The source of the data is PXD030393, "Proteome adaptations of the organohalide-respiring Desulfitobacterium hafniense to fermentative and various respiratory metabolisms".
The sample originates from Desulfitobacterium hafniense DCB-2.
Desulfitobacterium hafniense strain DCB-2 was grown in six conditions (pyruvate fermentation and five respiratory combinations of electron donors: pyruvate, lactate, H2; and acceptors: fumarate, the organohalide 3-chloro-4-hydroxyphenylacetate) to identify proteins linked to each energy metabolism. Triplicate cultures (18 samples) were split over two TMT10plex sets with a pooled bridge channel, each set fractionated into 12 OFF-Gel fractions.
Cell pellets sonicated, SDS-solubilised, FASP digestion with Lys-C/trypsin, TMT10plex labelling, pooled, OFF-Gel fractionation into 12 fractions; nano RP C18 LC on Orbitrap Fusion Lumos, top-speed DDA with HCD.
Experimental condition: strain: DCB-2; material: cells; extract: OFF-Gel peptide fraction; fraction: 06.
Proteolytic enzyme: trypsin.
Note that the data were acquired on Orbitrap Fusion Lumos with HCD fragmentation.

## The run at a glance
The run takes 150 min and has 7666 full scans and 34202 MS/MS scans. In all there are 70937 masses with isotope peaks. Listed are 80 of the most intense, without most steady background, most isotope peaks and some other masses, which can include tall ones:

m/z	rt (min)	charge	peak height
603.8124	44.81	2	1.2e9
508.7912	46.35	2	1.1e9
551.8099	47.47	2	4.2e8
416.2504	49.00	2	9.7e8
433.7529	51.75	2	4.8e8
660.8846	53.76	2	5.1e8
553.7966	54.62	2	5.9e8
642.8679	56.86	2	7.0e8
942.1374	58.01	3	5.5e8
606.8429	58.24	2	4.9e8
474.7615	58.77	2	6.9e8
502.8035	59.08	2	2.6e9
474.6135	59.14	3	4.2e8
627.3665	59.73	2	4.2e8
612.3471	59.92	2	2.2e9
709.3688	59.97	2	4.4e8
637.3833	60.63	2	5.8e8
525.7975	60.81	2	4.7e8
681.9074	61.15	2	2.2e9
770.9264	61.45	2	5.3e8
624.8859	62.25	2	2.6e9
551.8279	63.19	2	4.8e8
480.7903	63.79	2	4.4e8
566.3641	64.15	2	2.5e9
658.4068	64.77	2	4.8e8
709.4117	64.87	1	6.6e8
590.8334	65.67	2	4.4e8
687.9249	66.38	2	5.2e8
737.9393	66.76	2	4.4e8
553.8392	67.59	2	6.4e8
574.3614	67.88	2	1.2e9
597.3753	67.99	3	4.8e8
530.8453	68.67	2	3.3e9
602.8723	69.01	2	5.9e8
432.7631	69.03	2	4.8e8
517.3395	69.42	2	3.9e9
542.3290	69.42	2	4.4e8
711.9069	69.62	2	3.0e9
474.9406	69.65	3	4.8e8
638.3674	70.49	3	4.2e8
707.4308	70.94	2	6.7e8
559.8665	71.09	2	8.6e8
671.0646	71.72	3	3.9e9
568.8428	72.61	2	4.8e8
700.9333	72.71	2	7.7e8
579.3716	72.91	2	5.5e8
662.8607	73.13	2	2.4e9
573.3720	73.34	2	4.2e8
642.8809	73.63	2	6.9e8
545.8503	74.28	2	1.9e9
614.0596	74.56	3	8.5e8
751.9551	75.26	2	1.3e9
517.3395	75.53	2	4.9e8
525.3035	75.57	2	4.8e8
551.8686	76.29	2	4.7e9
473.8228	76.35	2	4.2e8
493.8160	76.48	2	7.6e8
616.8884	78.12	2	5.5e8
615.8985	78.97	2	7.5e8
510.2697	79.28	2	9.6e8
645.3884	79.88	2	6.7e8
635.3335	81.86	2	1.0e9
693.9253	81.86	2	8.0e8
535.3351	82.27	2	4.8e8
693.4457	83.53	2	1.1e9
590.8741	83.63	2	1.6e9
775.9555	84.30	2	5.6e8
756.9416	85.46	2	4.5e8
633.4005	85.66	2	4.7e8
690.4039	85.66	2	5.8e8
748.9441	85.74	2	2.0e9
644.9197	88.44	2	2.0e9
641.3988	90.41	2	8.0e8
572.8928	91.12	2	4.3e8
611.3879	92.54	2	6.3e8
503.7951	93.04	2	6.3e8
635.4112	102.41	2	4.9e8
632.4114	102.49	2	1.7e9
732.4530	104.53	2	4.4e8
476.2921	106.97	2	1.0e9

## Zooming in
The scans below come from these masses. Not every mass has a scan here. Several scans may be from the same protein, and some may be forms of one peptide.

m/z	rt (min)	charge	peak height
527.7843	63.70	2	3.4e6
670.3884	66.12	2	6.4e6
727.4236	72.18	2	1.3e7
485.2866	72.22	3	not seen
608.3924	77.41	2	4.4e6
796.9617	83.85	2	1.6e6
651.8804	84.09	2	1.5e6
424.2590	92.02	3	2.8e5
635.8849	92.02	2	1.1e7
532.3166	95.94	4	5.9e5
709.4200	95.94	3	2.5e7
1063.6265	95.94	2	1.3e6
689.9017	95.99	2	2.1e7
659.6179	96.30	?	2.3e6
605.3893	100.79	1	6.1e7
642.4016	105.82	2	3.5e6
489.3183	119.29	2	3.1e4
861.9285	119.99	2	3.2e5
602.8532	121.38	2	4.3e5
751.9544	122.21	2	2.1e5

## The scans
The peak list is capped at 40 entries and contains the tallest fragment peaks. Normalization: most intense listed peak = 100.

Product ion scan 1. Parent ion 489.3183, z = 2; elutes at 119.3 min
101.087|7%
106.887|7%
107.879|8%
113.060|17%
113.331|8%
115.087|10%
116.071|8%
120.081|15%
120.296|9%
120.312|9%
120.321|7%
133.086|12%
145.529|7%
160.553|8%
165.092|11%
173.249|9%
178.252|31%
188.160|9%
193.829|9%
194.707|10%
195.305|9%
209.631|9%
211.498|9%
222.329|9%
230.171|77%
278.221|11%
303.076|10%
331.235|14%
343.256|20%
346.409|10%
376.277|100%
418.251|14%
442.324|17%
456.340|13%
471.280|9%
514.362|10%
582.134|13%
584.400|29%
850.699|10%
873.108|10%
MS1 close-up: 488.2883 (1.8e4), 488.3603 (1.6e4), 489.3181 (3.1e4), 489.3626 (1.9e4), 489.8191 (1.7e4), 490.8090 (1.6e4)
Ranking: unassigned

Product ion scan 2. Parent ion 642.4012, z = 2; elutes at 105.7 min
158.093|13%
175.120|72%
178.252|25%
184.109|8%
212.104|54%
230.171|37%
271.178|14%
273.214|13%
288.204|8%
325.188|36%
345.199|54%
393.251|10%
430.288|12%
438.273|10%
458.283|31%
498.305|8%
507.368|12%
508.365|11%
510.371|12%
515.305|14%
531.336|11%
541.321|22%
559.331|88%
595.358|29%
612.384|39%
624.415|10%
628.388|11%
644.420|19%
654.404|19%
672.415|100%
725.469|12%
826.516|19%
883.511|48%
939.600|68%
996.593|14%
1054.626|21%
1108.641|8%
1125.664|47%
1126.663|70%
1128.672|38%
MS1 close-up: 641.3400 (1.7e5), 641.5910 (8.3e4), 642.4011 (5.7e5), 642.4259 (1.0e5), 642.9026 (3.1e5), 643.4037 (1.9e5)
Ranking:
#1 (tmt)-DLTIPNLLR (confidence 0.99)
Ion assignments:
158.093|13% <y1-NH3>
175.120|72% <y1>
178.252|25% <?>
184.109|8% <int. PN-CO>
212.104|54% <int. PN>
230.171|37% <whole tag>
271.178|14% <y2-NH3>
273.214|13% <?>
288.204|8% <y2>
325.188|36% <int. IPN>
345.199|54% <b1>
393.251|10% <?>
430.288|12% <a2>
438.273|10% <int. IPNL>
458.283|31% <b2>
498.305|8% <y4-NH3>
507.368|12% <?>
508.365|11% <?>
510.371|12% <?>
515.305|14% <?>
531.336|11% <a3>
541.321|22% <b3-H2O>
559.331|88% <b3>
595.358|29% <y5-NH3>
612.384|39% <y5>
624.415|10% <?>
628.388|11% <?>
644.420|19% <a4>
654.404|19% <b4-H2O>
672.415|100% <b4>
725.469|12% <y6>
826.516|19% <y7>
883.511|48% <b6>
939.600|68% <y8>
996.593|14% <b7>
1054.626|21% <?>
1108.641|8% <?>
1125.664|47% <?>
1126.663|70% <?>
1128.672|38% <?>

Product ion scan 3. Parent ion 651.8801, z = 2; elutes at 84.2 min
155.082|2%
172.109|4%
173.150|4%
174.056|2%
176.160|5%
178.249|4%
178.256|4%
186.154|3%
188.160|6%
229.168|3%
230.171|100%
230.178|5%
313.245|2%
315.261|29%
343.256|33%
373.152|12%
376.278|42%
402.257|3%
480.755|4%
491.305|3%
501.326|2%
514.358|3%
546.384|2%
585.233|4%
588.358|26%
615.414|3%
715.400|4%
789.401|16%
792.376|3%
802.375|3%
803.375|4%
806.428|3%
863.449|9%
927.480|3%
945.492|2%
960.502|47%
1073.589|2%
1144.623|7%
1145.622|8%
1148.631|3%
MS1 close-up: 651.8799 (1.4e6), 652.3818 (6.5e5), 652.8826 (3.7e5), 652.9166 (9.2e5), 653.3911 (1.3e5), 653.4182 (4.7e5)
Ranking:
#1 (tmt)-LPGW(diox)PDK(tmt) (confidence 0.90)
Ion assignments:
155.082|2% <int. PG>
172.109|4% <?>
173.150|4% <?>
174.056|2% <?>
176.160|5% <?>
178.249|4% <?>
178.256|4% <?>
186.154|3% <?>
188.160|6% <?>
229.168|3% <?>
230.171|100% <whole tag>
230.178|5% <?>
313.245|2% <?>
315.261|29% <a1>
343.256|33% <b1>
373.152|12% <int. PGW(diox)>
376.278|42% <y1>
402.257|3% <?>
480.755|4% <y6 2+>
491.305|3% <y2>
501.326|2% <?>
514.358|3% <?>
546.384|2% <?>
585.233|4% <int. PGW(diox)PD>
588.358|26% <y3>
615.414|3% <?>
715.400|4% <b4>
789.401|16% <y4-NH3>
792.376|3% <?>
802.375|3% <?>
803.375|4% <?>
806.428|3% <y4>
863.449|9% <y5>
927.480|3% <b6>
945.492|2% <?>
960.502|47% <y6>
1073.589|2% <?>
1144.623|7% <?>
1145.622|8% <?>
1148.631|3% <?>

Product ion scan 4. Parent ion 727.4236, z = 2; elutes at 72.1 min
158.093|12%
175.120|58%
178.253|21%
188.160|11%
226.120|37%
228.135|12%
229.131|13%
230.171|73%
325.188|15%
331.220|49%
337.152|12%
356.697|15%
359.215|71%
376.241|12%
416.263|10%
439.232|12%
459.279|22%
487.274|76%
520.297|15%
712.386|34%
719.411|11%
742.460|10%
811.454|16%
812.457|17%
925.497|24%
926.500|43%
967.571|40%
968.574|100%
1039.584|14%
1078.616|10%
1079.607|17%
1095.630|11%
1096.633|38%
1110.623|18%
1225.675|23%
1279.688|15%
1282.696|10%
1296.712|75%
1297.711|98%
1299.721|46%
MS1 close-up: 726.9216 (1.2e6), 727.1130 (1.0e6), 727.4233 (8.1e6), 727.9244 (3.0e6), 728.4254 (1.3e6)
Ranking:
#1 (tmt)-EQPQVNLAVAR (confidence 0.99)
Ion assignments:
158.093|12% <y1-NH3>
175.120|58% <y1>
178.253|21% <?>
188.160|11% <?>
226.120|37% <?>
228.135|12% <?>
229.131|13% <y2-NH3>
230.171|73% <whole tag>
325.188|15% <int. PQV>
331.220|49% <a1>
337.152|12% <?>
356.697|15% <?>
359.215|71% <b1>
376.241|12% <?>
416.263|10% <y4>
439.232|12% <int. PQVN>
459.279|22% <a2>
487.274|76% <b2>
520.297|15% <?>
712.386|34% <b4>
719.411|11% <?>
742.460|10% <y7>
811.454|16% <b5>
812.457|17% <?>
925.497|24% <b6>
926.500|43% <?>
967.571|40% <y9>
968.574|100% <?>
1039.584|14% <?>
1078.616|10% <?>
1079.607|17% <?>
1095.630|11% <y10>
1096.633|38% <?>
1110.623|18% <?>
1225.675|23% <?>
1279.688|15% <?>
1282.696|10% <?>
1296.712|75% <?>
1297.711|98% <?>
1299.721|46% <?>

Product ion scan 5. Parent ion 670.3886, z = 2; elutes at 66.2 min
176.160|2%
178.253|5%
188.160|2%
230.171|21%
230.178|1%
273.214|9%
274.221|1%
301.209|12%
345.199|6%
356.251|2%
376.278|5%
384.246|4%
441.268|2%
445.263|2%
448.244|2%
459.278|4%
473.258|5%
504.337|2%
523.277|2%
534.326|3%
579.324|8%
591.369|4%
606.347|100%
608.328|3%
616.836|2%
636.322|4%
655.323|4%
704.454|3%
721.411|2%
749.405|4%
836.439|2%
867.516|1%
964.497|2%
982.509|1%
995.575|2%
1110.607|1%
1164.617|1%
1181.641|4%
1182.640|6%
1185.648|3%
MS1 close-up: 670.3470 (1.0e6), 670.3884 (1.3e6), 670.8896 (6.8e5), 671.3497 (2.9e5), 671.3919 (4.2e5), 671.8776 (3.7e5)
Ranking:
#1 (tmt)-DQYLSQK(tmt) (confidence 0.99)
Ion assignments:
176.160|2% <?>
178.253|5% <?>
188.160|2% <?>
230.171|21% <whole tag>
230.178|1% <?>
273.214|9% <?>
274.221|1% <?>
301.209|12% <?>
345.199|6% <b1>
356.251|2% <?>
376.278|5% <y1>
384.246|4% <?>
441.268|2% <?>
445.263|2% <a2>
448.244|2% <?>
459.278|4% <?>
473.258|5% <b2>
504.337|2% <y2>
523.277|2% <?>
534.326|3% <?>
579.324|8% <?>
591.369|4% <y3>
606.347|100% <?>
608.328|3% <a3>
616.836|2% <?>
636.322|4% <b3>
655.323|4% <?>
704.454|3% <y4>
721.411|2% <a4>
749.405|4% <b4>
836.439|2% <b5>
867.516|1% <y5>
964.497|2% <b6>
982.509|1% <?>
995.575|2% <y6>
1110.607|1% <?>
1164.617|1% <?>
1181.641|4% <?>
1182.640|6% <?>
1185.648|3% <?>

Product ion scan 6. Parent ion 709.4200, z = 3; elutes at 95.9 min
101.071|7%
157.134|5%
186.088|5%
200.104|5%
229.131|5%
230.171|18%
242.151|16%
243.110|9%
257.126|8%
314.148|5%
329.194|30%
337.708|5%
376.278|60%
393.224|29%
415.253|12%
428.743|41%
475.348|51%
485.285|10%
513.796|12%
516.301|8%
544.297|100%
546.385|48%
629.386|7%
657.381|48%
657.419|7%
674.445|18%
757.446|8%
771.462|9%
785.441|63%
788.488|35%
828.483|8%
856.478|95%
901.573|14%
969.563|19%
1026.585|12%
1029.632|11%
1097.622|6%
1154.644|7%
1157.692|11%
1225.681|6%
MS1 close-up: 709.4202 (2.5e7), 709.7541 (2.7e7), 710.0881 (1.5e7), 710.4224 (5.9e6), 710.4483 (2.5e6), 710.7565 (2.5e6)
Ranking:
#1 (tmt)-GGAELQAIGAGALNQAVK(tmt) (confidence 0.99)
Ion assignments:
101.071|7% <Imm-Q>
157.134|5% <?>
186.088|5% <int. GAG>
200.104|5% <int. QA>
229.131|5% <?>
230.171|18% <whole tag>
242.151|16% <int. LQ>
243.110|9% <int. NQ>
257.126|8% <int. GAGA>
314.148|5% <int. NQA>
329.194|30% <?>
337.708|5% <?>
376.278|60% <y1>
393.224|29% <?>
415.253|12% <b3>
428.743|41% <?>
475.348|51% <y2>
485.285|10% <?>
513.796|12% <?>
516.301|8% <a4>
544.297|100% <b4>
546.385|48% <y3>
629.386|7% <a5>
657.381|48% <b5>
657.419|7% <y4-NH3>
674.445|18% <y4>
757.446|8% <a6>
771.462|9% <y5-NH3>
785.441|63% <b6>
788.488|35% <y5>
828.483|8% <a7>
856.478|95% <b7>
901.573|14% <y6>
969.563|19% <b8>
1026.585|12% <b9>
1029.632|11% <y8>
1097.622|6% <b10>
1154.644|7% <b11>
1157.692|11% <y10>
1225.681|6% <b12>

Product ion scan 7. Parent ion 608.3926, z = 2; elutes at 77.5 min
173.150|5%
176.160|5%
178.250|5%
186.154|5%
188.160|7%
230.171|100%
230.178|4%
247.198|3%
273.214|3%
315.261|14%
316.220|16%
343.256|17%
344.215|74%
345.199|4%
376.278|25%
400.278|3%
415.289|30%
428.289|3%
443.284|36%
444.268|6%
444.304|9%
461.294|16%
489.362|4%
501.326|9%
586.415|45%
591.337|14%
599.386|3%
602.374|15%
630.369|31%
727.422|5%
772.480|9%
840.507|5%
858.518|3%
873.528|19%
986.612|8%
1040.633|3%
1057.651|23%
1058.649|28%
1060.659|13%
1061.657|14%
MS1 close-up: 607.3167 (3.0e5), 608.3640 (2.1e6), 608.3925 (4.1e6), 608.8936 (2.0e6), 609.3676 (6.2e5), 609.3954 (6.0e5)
Ranking:
#1 (tmt)-LTGEPLK(tmt) (confidence 0.99)
Ion assignments:
173.150|5% <?>
176.160|5% <?>
178.250|5% <?>
186.154|5% <?>
188.160|7% <?>
230.171|100% <whole tag>
230.178|4% <?>
247.198|3% <?>
273.214|3% <?>
315.261|14% <a1>
316.220|16% <?>
343.256|17% <b1>
344.215|74% <?>
345.199|4% <?>
376.278|25% <y1>
400.278|3% <?>
415.289|30% <?>
428.289|3% <?>
443.284|36% <?>
444.268|6% <?>
444.304|9% <b2>
461.294|16% <?>
489.362|4% <y2>
501.326|9% <b3>
586.415|45% <y3>
591.337|14% <?>
599.386|3% <parent-H2O 2+>
602.374|15% <a4>
630.369|31% <b4>
727.422|5% <b5>
772.480|9% <y5>
840.507|5% <b6>
858.518|3% <?>
873.528|19% <y6>
986.612|8% <?>
1040.633|3% <?>
1057.651|23% <?>
1058.649|28% <?>
1060.659|13% <?>
1061.657|14% <?>

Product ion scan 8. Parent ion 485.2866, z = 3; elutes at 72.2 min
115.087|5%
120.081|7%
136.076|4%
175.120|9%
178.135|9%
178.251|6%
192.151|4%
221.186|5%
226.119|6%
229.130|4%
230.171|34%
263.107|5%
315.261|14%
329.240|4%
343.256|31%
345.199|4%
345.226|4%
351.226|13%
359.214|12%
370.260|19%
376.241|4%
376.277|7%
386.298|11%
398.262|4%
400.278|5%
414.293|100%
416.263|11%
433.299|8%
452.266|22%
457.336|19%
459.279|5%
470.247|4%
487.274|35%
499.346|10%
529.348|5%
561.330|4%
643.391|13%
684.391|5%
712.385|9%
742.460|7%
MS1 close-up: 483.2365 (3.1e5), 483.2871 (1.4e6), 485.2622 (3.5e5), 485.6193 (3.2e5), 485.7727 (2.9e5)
Same neutral mass as scan 4, in a different charge state and at about the same time. Shared peaks include scan 4's b1, b2, b4, y1, y4 and y7.
Ranking:
#1 (tmt)-EQPQVNLAVAR (confidence 0.99)
Ion assignments:
115.087|5% <?>
120.081|7% <?>
136.076|4% <?>
175.120|9% <y1>
178.135|9% <?>
178.251|6% <?>
192.151|4% <?>
221.186|5% <?>
226.119|6% <?>
229.130|4% <y2-NH3>
230.171|34% <whole tag>
263.107|5% <?>
315.261|14% <?>
329.240|4% <?>
343.256|31% <?>
345.199|4% <?>
345.226|4% <y3>
351.226|13% <?>
359.214|12% <b1>
370.260|19% <?>
376.241|4% <?>
376.277|7% <?>
386.298|11% <?>
398.262|4% <?>
400.278|5% <?>
414.293|100% <?>
416.263|11% <y4>
433.299|8% <?>
452.266|22% <?>
457.336|19% <?>
459.279|5% <a2>
470.247|4% <b2-NH3>
487.274|35% <b2>
499.346|10% <?>
529.348|5% <y5>
561.330|4% <?>
643.391|13% <y6>
684.391|5% <a4>
712.385|9% <b4>
742.460|7% <y7>

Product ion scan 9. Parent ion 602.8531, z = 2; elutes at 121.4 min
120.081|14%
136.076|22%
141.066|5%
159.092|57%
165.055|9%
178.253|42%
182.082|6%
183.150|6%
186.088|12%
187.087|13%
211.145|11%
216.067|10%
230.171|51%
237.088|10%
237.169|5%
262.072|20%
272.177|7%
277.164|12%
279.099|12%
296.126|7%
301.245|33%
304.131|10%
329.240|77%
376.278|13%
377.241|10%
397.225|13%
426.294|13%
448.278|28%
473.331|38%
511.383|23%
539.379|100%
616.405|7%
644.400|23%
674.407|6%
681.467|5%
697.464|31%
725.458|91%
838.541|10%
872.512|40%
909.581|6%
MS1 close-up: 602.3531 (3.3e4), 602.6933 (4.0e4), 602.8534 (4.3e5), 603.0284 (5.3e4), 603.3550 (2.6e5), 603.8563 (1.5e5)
Ranking:
#1 (tmt)-VPIWIANY (confidence 0.99)
Ion assignments:
120.081|14% <?>
136.076|22% <Imm-Y>
141.066|5% <?>
159.092|57% <Imm-W>
165.055|9% <?>
178.253|42% <?>
182.082|6% <y1>
183.150|6% <int. PI-CO>
186.088|12% <int. AN>
187.087|13% <?>
211.145|11% <int. PI>
216.067|10% <?>
230.171|51% <whole tag>
237.088|10% <?>
237.169|5% <?>
262.072|20% <?>
272.177|7% <?>
277.164|12% <?>
279.099|12% <y2-NH3>
296.126|7% <y2>
301.245|33% <a1>
304.131|10% <?>
329.240|77% <b1>
376.278|13% <?>
377.241|10% <?>
397.225|13% <int. PIW>
426.294|13% <b2>
448.278|28% <?>
473.331|38% <?>
511.383|23% <a3>
539.379|100% <b3>
616.405|7% <?>
644.400|23% <?>
674.407|6% <?>
681.467|5% <?>
697.464|31% <a4>
725.458|91% <b4>
838.541|10% <b5>
872.512|40% <?>
909.581|6% <b6>

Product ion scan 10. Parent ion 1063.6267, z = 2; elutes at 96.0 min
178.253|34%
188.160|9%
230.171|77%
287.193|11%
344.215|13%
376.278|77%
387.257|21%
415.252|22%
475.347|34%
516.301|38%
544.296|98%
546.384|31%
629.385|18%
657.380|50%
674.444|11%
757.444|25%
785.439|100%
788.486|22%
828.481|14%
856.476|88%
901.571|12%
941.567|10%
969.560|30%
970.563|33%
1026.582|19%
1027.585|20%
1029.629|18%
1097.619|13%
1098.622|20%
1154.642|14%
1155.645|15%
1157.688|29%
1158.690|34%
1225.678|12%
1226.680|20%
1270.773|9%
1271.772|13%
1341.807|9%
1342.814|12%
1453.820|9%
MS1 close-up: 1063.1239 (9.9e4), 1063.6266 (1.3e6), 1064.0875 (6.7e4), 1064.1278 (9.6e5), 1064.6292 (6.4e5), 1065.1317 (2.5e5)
The same neutral mass as scan 6, in a different charge state and at about the same time. Shared peaks include that scan's y1, y2, y3, y4, y5, y6, y8 and y10.
Ranking:
#1 (tmt)-GGAELQAIGAGALNQAVK(tmt) (confidence 0.99)
Ion assignments:
178.253|34% <?>
188.160|9% <?>
230.171|77% <whole tag>
287.193|11% <b1>
344.215|13% <b2>
376.278|77% <y1>
387.257|21% <a3>
415.252|22% <b3>
475.347|34% <y2>
516.301|38% <a4>
544.296|98% <b4>
546.384|31% <y3>
629.385|18% <a5>
657.380|50% <b5>
674.444|11% <y4>
757.444|25% <a6>
785.439|100% <b6>
788.486|22% <y5>
828.481|14% <a7>
856.476|88% <b7>
901.571|12% <y6>
941.567|10% <a8>
969.560|30% <b8>
970.563|33% <b8 iso1>
1026.582|19% <b9>
1027.585|20% <b9 iso1>
1029.629|18% <y8>
1097.619|13% <b10>
1098.622|20% <?>
1154.642|14% <b11>
1155.645|15% <b11 iso1>
1157.688|29% <y10>
1158.690|34% <y10 iso1>
1225.678|12% <b12>
1226.680|20% <?>
1270.773|9% <y11>
1271.772|13% <y11 iso1>
1341.807|9% <y12>
1342.814|12% <y12 iso1>
1453.820|9% <?>

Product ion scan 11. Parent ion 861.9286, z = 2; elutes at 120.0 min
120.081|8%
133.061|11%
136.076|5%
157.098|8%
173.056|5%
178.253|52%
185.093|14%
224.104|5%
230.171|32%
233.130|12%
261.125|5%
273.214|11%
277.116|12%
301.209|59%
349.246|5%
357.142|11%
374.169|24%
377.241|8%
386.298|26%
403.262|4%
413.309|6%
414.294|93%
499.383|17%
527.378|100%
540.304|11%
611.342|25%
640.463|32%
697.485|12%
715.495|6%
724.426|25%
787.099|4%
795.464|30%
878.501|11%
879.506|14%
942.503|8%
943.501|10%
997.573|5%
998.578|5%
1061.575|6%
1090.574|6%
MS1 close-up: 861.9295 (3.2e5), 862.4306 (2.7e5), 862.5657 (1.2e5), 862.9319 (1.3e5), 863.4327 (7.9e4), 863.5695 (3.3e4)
Ranking:
#1 (tmt)-FYALAM(ox)FPYPSGN (confidence 0.99)
Ion assignments:
120.081|8% <Imm-F>
133.061|11% <y1>
136.076|5% <Imm-Y>
157.098|8% <?>
173.056|5% <y2-NH3>
178.253|52% <?>
185.093|14% <?>
224.104|5% <?>
230.171|32% <whole tag>
233.130|12% <?>
261.125|5% <?>
273.214|11% <?>
277.116|12% <y3>
301.209|59% <?>
349.246|5% <a1>
357.142|11% <y4-NH3>
374.169|24% <y4>
377.241|8% <b1>
386.298|26% <?>
403.262|4% <?>
413.309|6% <?>
414.294|93% <?>
499.383|17% <?>
527.378|100% <?>
540.304|11% <b2>
611.342|25% <b3>
640.463|32% <?>
697.485|12% <?>
715.495|6% <?>
724.426|25% <b4>
787.099|4% <?>
795.464|30% <b5>
878.501|11% <b6-CH4SO>
879.506|14% <?>
942.503|8% <b6>
943.501|10% <?>
997.573|5% <?>
998.578|5% <?>
1061.575|6% <?>
1090.574|6% <?>

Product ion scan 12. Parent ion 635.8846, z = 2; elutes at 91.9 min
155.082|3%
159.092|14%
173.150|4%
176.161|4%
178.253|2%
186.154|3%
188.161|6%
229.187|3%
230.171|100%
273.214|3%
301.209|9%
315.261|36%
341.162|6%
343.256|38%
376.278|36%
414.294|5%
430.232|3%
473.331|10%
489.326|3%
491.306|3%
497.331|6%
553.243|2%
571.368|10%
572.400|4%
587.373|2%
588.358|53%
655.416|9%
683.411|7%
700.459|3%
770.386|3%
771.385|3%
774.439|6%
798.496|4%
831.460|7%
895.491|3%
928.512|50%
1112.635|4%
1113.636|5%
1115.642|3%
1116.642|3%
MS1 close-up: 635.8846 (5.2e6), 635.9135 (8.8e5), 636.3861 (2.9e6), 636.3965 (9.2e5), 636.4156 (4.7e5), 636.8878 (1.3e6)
Against scan 3, the neutral mass is about 31.99 Da lighter. Shared peaks include scan 3's b1, y1, y2 and y3. Moved by the same mass: scan 3's b4 to 683.411, b6 to 895.491, y4 to 774.439, y5 to 831.460, y6 to 928.512.
Ranking:
#1 (tmt)-LPGWPDK(tmt) (confidence 0.99)
Ion assignments:
155.082|3% <int. PG>
159.092|14% <Imm-W>
173.150|4% <?>
176.161|4% <?>
178.253|2% <?>
186.154|3% <?>
188.161|6% <?>
229.187|3% <?>
230.171|100% <whole tag>
273.214|3% <?>
301.209|9% <?>
315.261|36% <a1>
341.162|6% <int. PGW>
343.256|38% <b1>
376.278|36% <y1>
414.294|5% <?>
430.232|3% <?>
473.331|10% <?>
489.326|3% <?>
491.306|3% <y2>
497.331|6% <b3>
553.243|2% <int. PGWPD>
571.368|10% <?>
572.400|4% <?>
587.373|2% <?>
588.358|53% <y3>
655.416|9% <a4>
683.411|7% <b4>
700.459|3% <?>
770.386|3% <?>
771.385|3% <?>
774.439|6% <y4>
798.496|4% <?>
831.460|7% <y5>
895.491|3% <b6>
928.512|50% <y6>
1112.635|4% <?>
1113.636|5% <?>
1115.642|3% <?>
1116.642|3% <?>

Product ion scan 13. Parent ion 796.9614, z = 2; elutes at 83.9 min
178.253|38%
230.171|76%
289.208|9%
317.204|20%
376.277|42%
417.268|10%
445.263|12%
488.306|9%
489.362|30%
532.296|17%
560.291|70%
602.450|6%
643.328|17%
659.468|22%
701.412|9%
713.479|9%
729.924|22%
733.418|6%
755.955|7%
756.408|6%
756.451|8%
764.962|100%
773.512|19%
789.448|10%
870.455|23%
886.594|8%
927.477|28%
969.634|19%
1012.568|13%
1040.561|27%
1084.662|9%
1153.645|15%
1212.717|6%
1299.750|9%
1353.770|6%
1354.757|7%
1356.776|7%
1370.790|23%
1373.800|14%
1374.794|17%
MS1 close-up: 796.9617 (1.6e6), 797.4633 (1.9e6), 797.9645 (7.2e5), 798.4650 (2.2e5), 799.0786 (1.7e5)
Ranking:
#1 (tmt)-SQDM(ox)LNGILK(tmt) (confidence 0.99)
Ion assignments:
178.253|38% <?>
230.171|76% <whole tag>
289.208|9% <a1>
317.204|20% <b1>
376.277|42% <y1>
417.268|10% <a2>
445.263|12% <b2>
488.306|9% <?>
489.362|30% <y2>
532.296|17% <a3>
560.291|70% <b3>
602.450|6% <y3>
643.328|17% <b4-CH4SO>
659.468|22% <y4>
701.412|9% <?>
713.479|9% <?>
729.924|22% <?>
733.418|6% <?>
755.955|7% <?>
756.408|6% <b5-CH4SO>
756.451|8% <?>
764.962|100% <parent-CH4SO 2+>
773.512|19% <y5>
789.448|10% <?>
870.455|23% <b6-CH4SO>
886.594|8% <y6>
927.477|28% <b7-CH4SO>
969.634|19% <y7-CH4SO>
1012.568|13% <?>
1040.561|27% <b8-CH4SO>
1084.662|9% <y8-CH4SO>
1153.645|15% <b9-CH4SO>
1212.717|6% <y9-CH4SO>
1299.750|9% <?>
1353.770|6% <?>
1354.757|7% <?>
1356.776|7% <?>
1370.790|23% <?>
1373.800|14% <?>
1374.794|17% <?>

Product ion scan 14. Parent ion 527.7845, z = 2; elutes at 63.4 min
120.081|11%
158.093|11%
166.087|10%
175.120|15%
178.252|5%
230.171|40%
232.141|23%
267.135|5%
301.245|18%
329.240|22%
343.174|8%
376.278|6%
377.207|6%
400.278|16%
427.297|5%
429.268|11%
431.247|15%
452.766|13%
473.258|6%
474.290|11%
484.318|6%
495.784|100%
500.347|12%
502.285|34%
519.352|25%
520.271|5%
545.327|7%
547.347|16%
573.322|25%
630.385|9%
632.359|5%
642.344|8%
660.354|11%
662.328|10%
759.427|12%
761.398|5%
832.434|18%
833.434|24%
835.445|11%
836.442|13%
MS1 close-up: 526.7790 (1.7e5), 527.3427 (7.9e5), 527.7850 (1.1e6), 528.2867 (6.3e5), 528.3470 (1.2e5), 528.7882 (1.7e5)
Ranking:
#1 (tmt)-VAFM(ox)EGR (confidence 0.98)
Ion assignments:
120.081|11% <Imm-F>
158.093|11% <y1-NH3>
166.087|10% <?>
175.120|15% <y1>
178.252|5% <?>
230.171|40% <whole tag>
232.141|23% <y2>
267.135|5% <?>
301.245|18% <a1>
329.240|22% <b1>
343.174|8% <y3-H2O>
376.278|6% <?>
377.207|6% <?>
400.278|16% <b2>
427.297|5% <?>
429.268|11% <?>
431.247|15% <?>
452.766|13% <?>
473.258|6% <?>
474.290|11% <?>
484.318|6% <?>
495.784|100% <parent-CH4SO 2+>
500.347|12% <?>
502.285|34% <?>
519.352|25% <a3>
520.271|5% <?>
545.327|7% <?>
547.347|16% <b3>
573.322|25% <?>
630.385|9% <b4-CH4SO>
632.359|5% <?>
642.344|8% <?>
660.354|11% <?>
662.328|10% <y6-CH4SO>
759.427|12% <b5-CH4SO>
761.398|5% <?>
832.434|18% <?>
833.434|24% <?>
835.445|11% <?>
836.442|13% <?>

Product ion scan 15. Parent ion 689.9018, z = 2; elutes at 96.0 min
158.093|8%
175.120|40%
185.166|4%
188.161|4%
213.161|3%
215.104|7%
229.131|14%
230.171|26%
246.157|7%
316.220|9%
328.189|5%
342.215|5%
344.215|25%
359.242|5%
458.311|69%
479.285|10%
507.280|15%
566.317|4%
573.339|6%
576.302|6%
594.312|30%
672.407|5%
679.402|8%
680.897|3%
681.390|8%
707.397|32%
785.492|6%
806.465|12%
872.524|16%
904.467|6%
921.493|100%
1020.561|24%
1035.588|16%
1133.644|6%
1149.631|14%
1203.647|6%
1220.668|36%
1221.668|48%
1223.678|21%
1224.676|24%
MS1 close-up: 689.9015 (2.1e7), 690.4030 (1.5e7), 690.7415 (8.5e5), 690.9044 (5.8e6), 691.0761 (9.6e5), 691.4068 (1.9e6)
Ranking:
#1 (tmt)-NYSIVDVIAR (confidence 0.99)
Ion assignments:
158.093|8% <y1-NH3>
175.120|40% <y1>
185.166|4% <int. IV-CO>
188.161|4% <?>
213.161|3% <int. IV>
215.104|7% <int. VD>
229.131|14% <y2-NH3>
230.171|26% <whole tag>
246.157|7% <y2>
316.220|9% <a1>
328.189|5% <int. IVD>
342.215|5% <y3-NH3>
344.215|25% <b1>
359.242|5% <y3>
458.311|69% <y4>
479.285|10% <a2>
507.280|15% <b2>
566.317|4% <a3>
573.339|6% <y5>
576.302|6% <b3-H2O>
594.312|30% <b3>
672.407|5% <y6>
679.402|8% <a4>
680.897|3% <parent-H2O 2+>
681.390|8% <parent-NH3 2+>
707.397|32% <b4>
785.492|6% <y7>
806.465|12% <b5>
872.524|16% <y8>
904.467|6% <b6-NH3>
921.493|100% <b6>
1020.561|24% <b7>
1035.588|16% <y9>
1133.644|6% <b8>
1149.631|14% <?>
1203.647|6% <?>
1220.668|36% <?>
1221.668|48% <?>
1223.678|21% <?>
1224.676|24% <?>

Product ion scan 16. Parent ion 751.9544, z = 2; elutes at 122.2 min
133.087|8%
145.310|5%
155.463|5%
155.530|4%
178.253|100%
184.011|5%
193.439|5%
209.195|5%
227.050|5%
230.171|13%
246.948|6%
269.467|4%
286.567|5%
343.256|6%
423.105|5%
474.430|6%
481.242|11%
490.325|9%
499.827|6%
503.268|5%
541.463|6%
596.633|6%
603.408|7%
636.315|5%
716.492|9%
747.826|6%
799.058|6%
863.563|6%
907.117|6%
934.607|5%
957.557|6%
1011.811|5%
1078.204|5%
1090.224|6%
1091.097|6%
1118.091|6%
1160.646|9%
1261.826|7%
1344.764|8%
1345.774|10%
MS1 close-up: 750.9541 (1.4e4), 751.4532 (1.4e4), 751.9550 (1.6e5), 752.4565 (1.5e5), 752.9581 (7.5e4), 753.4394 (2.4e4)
Ranking:
#1 (tmt)-LFILFAAPPER (confidence 0.85)
Ion assignments:
133.087|8% <?>
145.310|5% <?>
155.463|5% <?>
155.530|4% <?>
178.253|100% <?>
184.011|5% <?>
193.439|5% <?>
209.195|5% <?>
227.050|5% <?>
230.171|13% <whole tag>
246.948|6% <?>
269.467|4% <?>
286.567|5% <?>
343.256|6% <b1>
423.105|5% <?>
474.430|6% <?>
481.242|11% <y4-NH3>
490.325|9% <b2>
499.827|6% <?>
503.268|5% <?>
541.463|6% <?>
596.633|6% <?>
603.408|7% <b3>
636.315|5% <?>
716.492|9% <b4>
747.826|6% <?>
799.058|6% <?>
863.563|6% <b5>
907.117|6% <?>
934.607|5% <b6>
957.557|6% <?>
1011.811|5% <?>
1078.204|5% <?>
1090.224|6% <?>
1091.097|6% <?>
1118.091|6% <?>
1160.646|9% <y10>
1261.826|7% <?>
1344.764|8% <?>
1345.774|10% <?>

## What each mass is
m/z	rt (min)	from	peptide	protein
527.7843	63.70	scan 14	(tmt)-VAFM(ox)EGR	larC
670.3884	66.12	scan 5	(tmt)-DQYLSQK(tmt)	TraB family protein (B8FW80)
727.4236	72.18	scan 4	(tmt)-EQPQVNLAVAR	leuS
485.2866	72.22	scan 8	(tmt)-EQPQVNLAVAR	leuS
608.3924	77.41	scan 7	(tmt)-LTGEPLK(tmt)	larC
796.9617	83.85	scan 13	(tmt)-SQDM(ox)LNGILK(tmt)	TraB family protein (B8FW80)
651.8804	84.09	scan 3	(tmt)-LPGW(diox)PDK(tmt)	leuS
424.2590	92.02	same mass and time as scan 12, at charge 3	(tmt)-LPGWPDK(tmt)	leuS
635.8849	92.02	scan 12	(tmt)-LPGWPDK(tmt)	leuS
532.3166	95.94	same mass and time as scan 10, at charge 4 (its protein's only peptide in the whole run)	(tmt)-GGAELQAIGAGALNQAVK(tmt)	Stage V sporulation protein S (B8G063) (rests on one peptide)
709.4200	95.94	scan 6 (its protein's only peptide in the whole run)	(tmt)-GGAELQAIGAGALNQAVK(tmt)	Stage V sporulation protein S (B8G063) (rests on one peptide)
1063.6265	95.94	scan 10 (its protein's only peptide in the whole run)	(tmt)-GGAELQAIGAGALNQAVK(tmt)	Stage V sporulation protein S (B8G063) (rests on one peptide)
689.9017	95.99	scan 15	(tmt)-NYSIVDVIAR	leuS
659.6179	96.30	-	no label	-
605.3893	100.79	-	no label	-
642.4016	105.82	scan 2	(tmt)-DLTIPNLLR	larC
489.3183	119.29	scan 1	no label	-
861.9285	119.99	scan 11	(tmt)-FYALAM(ox)FPYPSGN	leuS
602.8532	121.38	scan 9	(tmt)-VPIWIANY	leuS
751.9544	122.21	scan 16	(tmt)-LFILFAAPPER	leuS

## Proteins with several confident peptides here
- Scans 2, 7 and 14: 3 peptides of Pyridinium-3,5-bisthiocarboxylic acid mononucleotide nickel insertion protein (larC, B8G2K7). These scans cover residues 223-231, 351-357 and 374-380 of its 402 residues.
- Scans 3, 4, 8, 9, 11, 12, 15 and 16: 6 peptides of Leucine--tRNA ligase (leuS, B8FUR3). These scans cover residues 35-47, 55-64, 209-215, 321-328, 608-618 and 708-718 of its 827 residues.
- Scans 5 and 13: 2 peptides of TraB family protein (Dhaf_2666, B8FW80). These scans cover residues 170-179 and 197-203 of its 390 residues.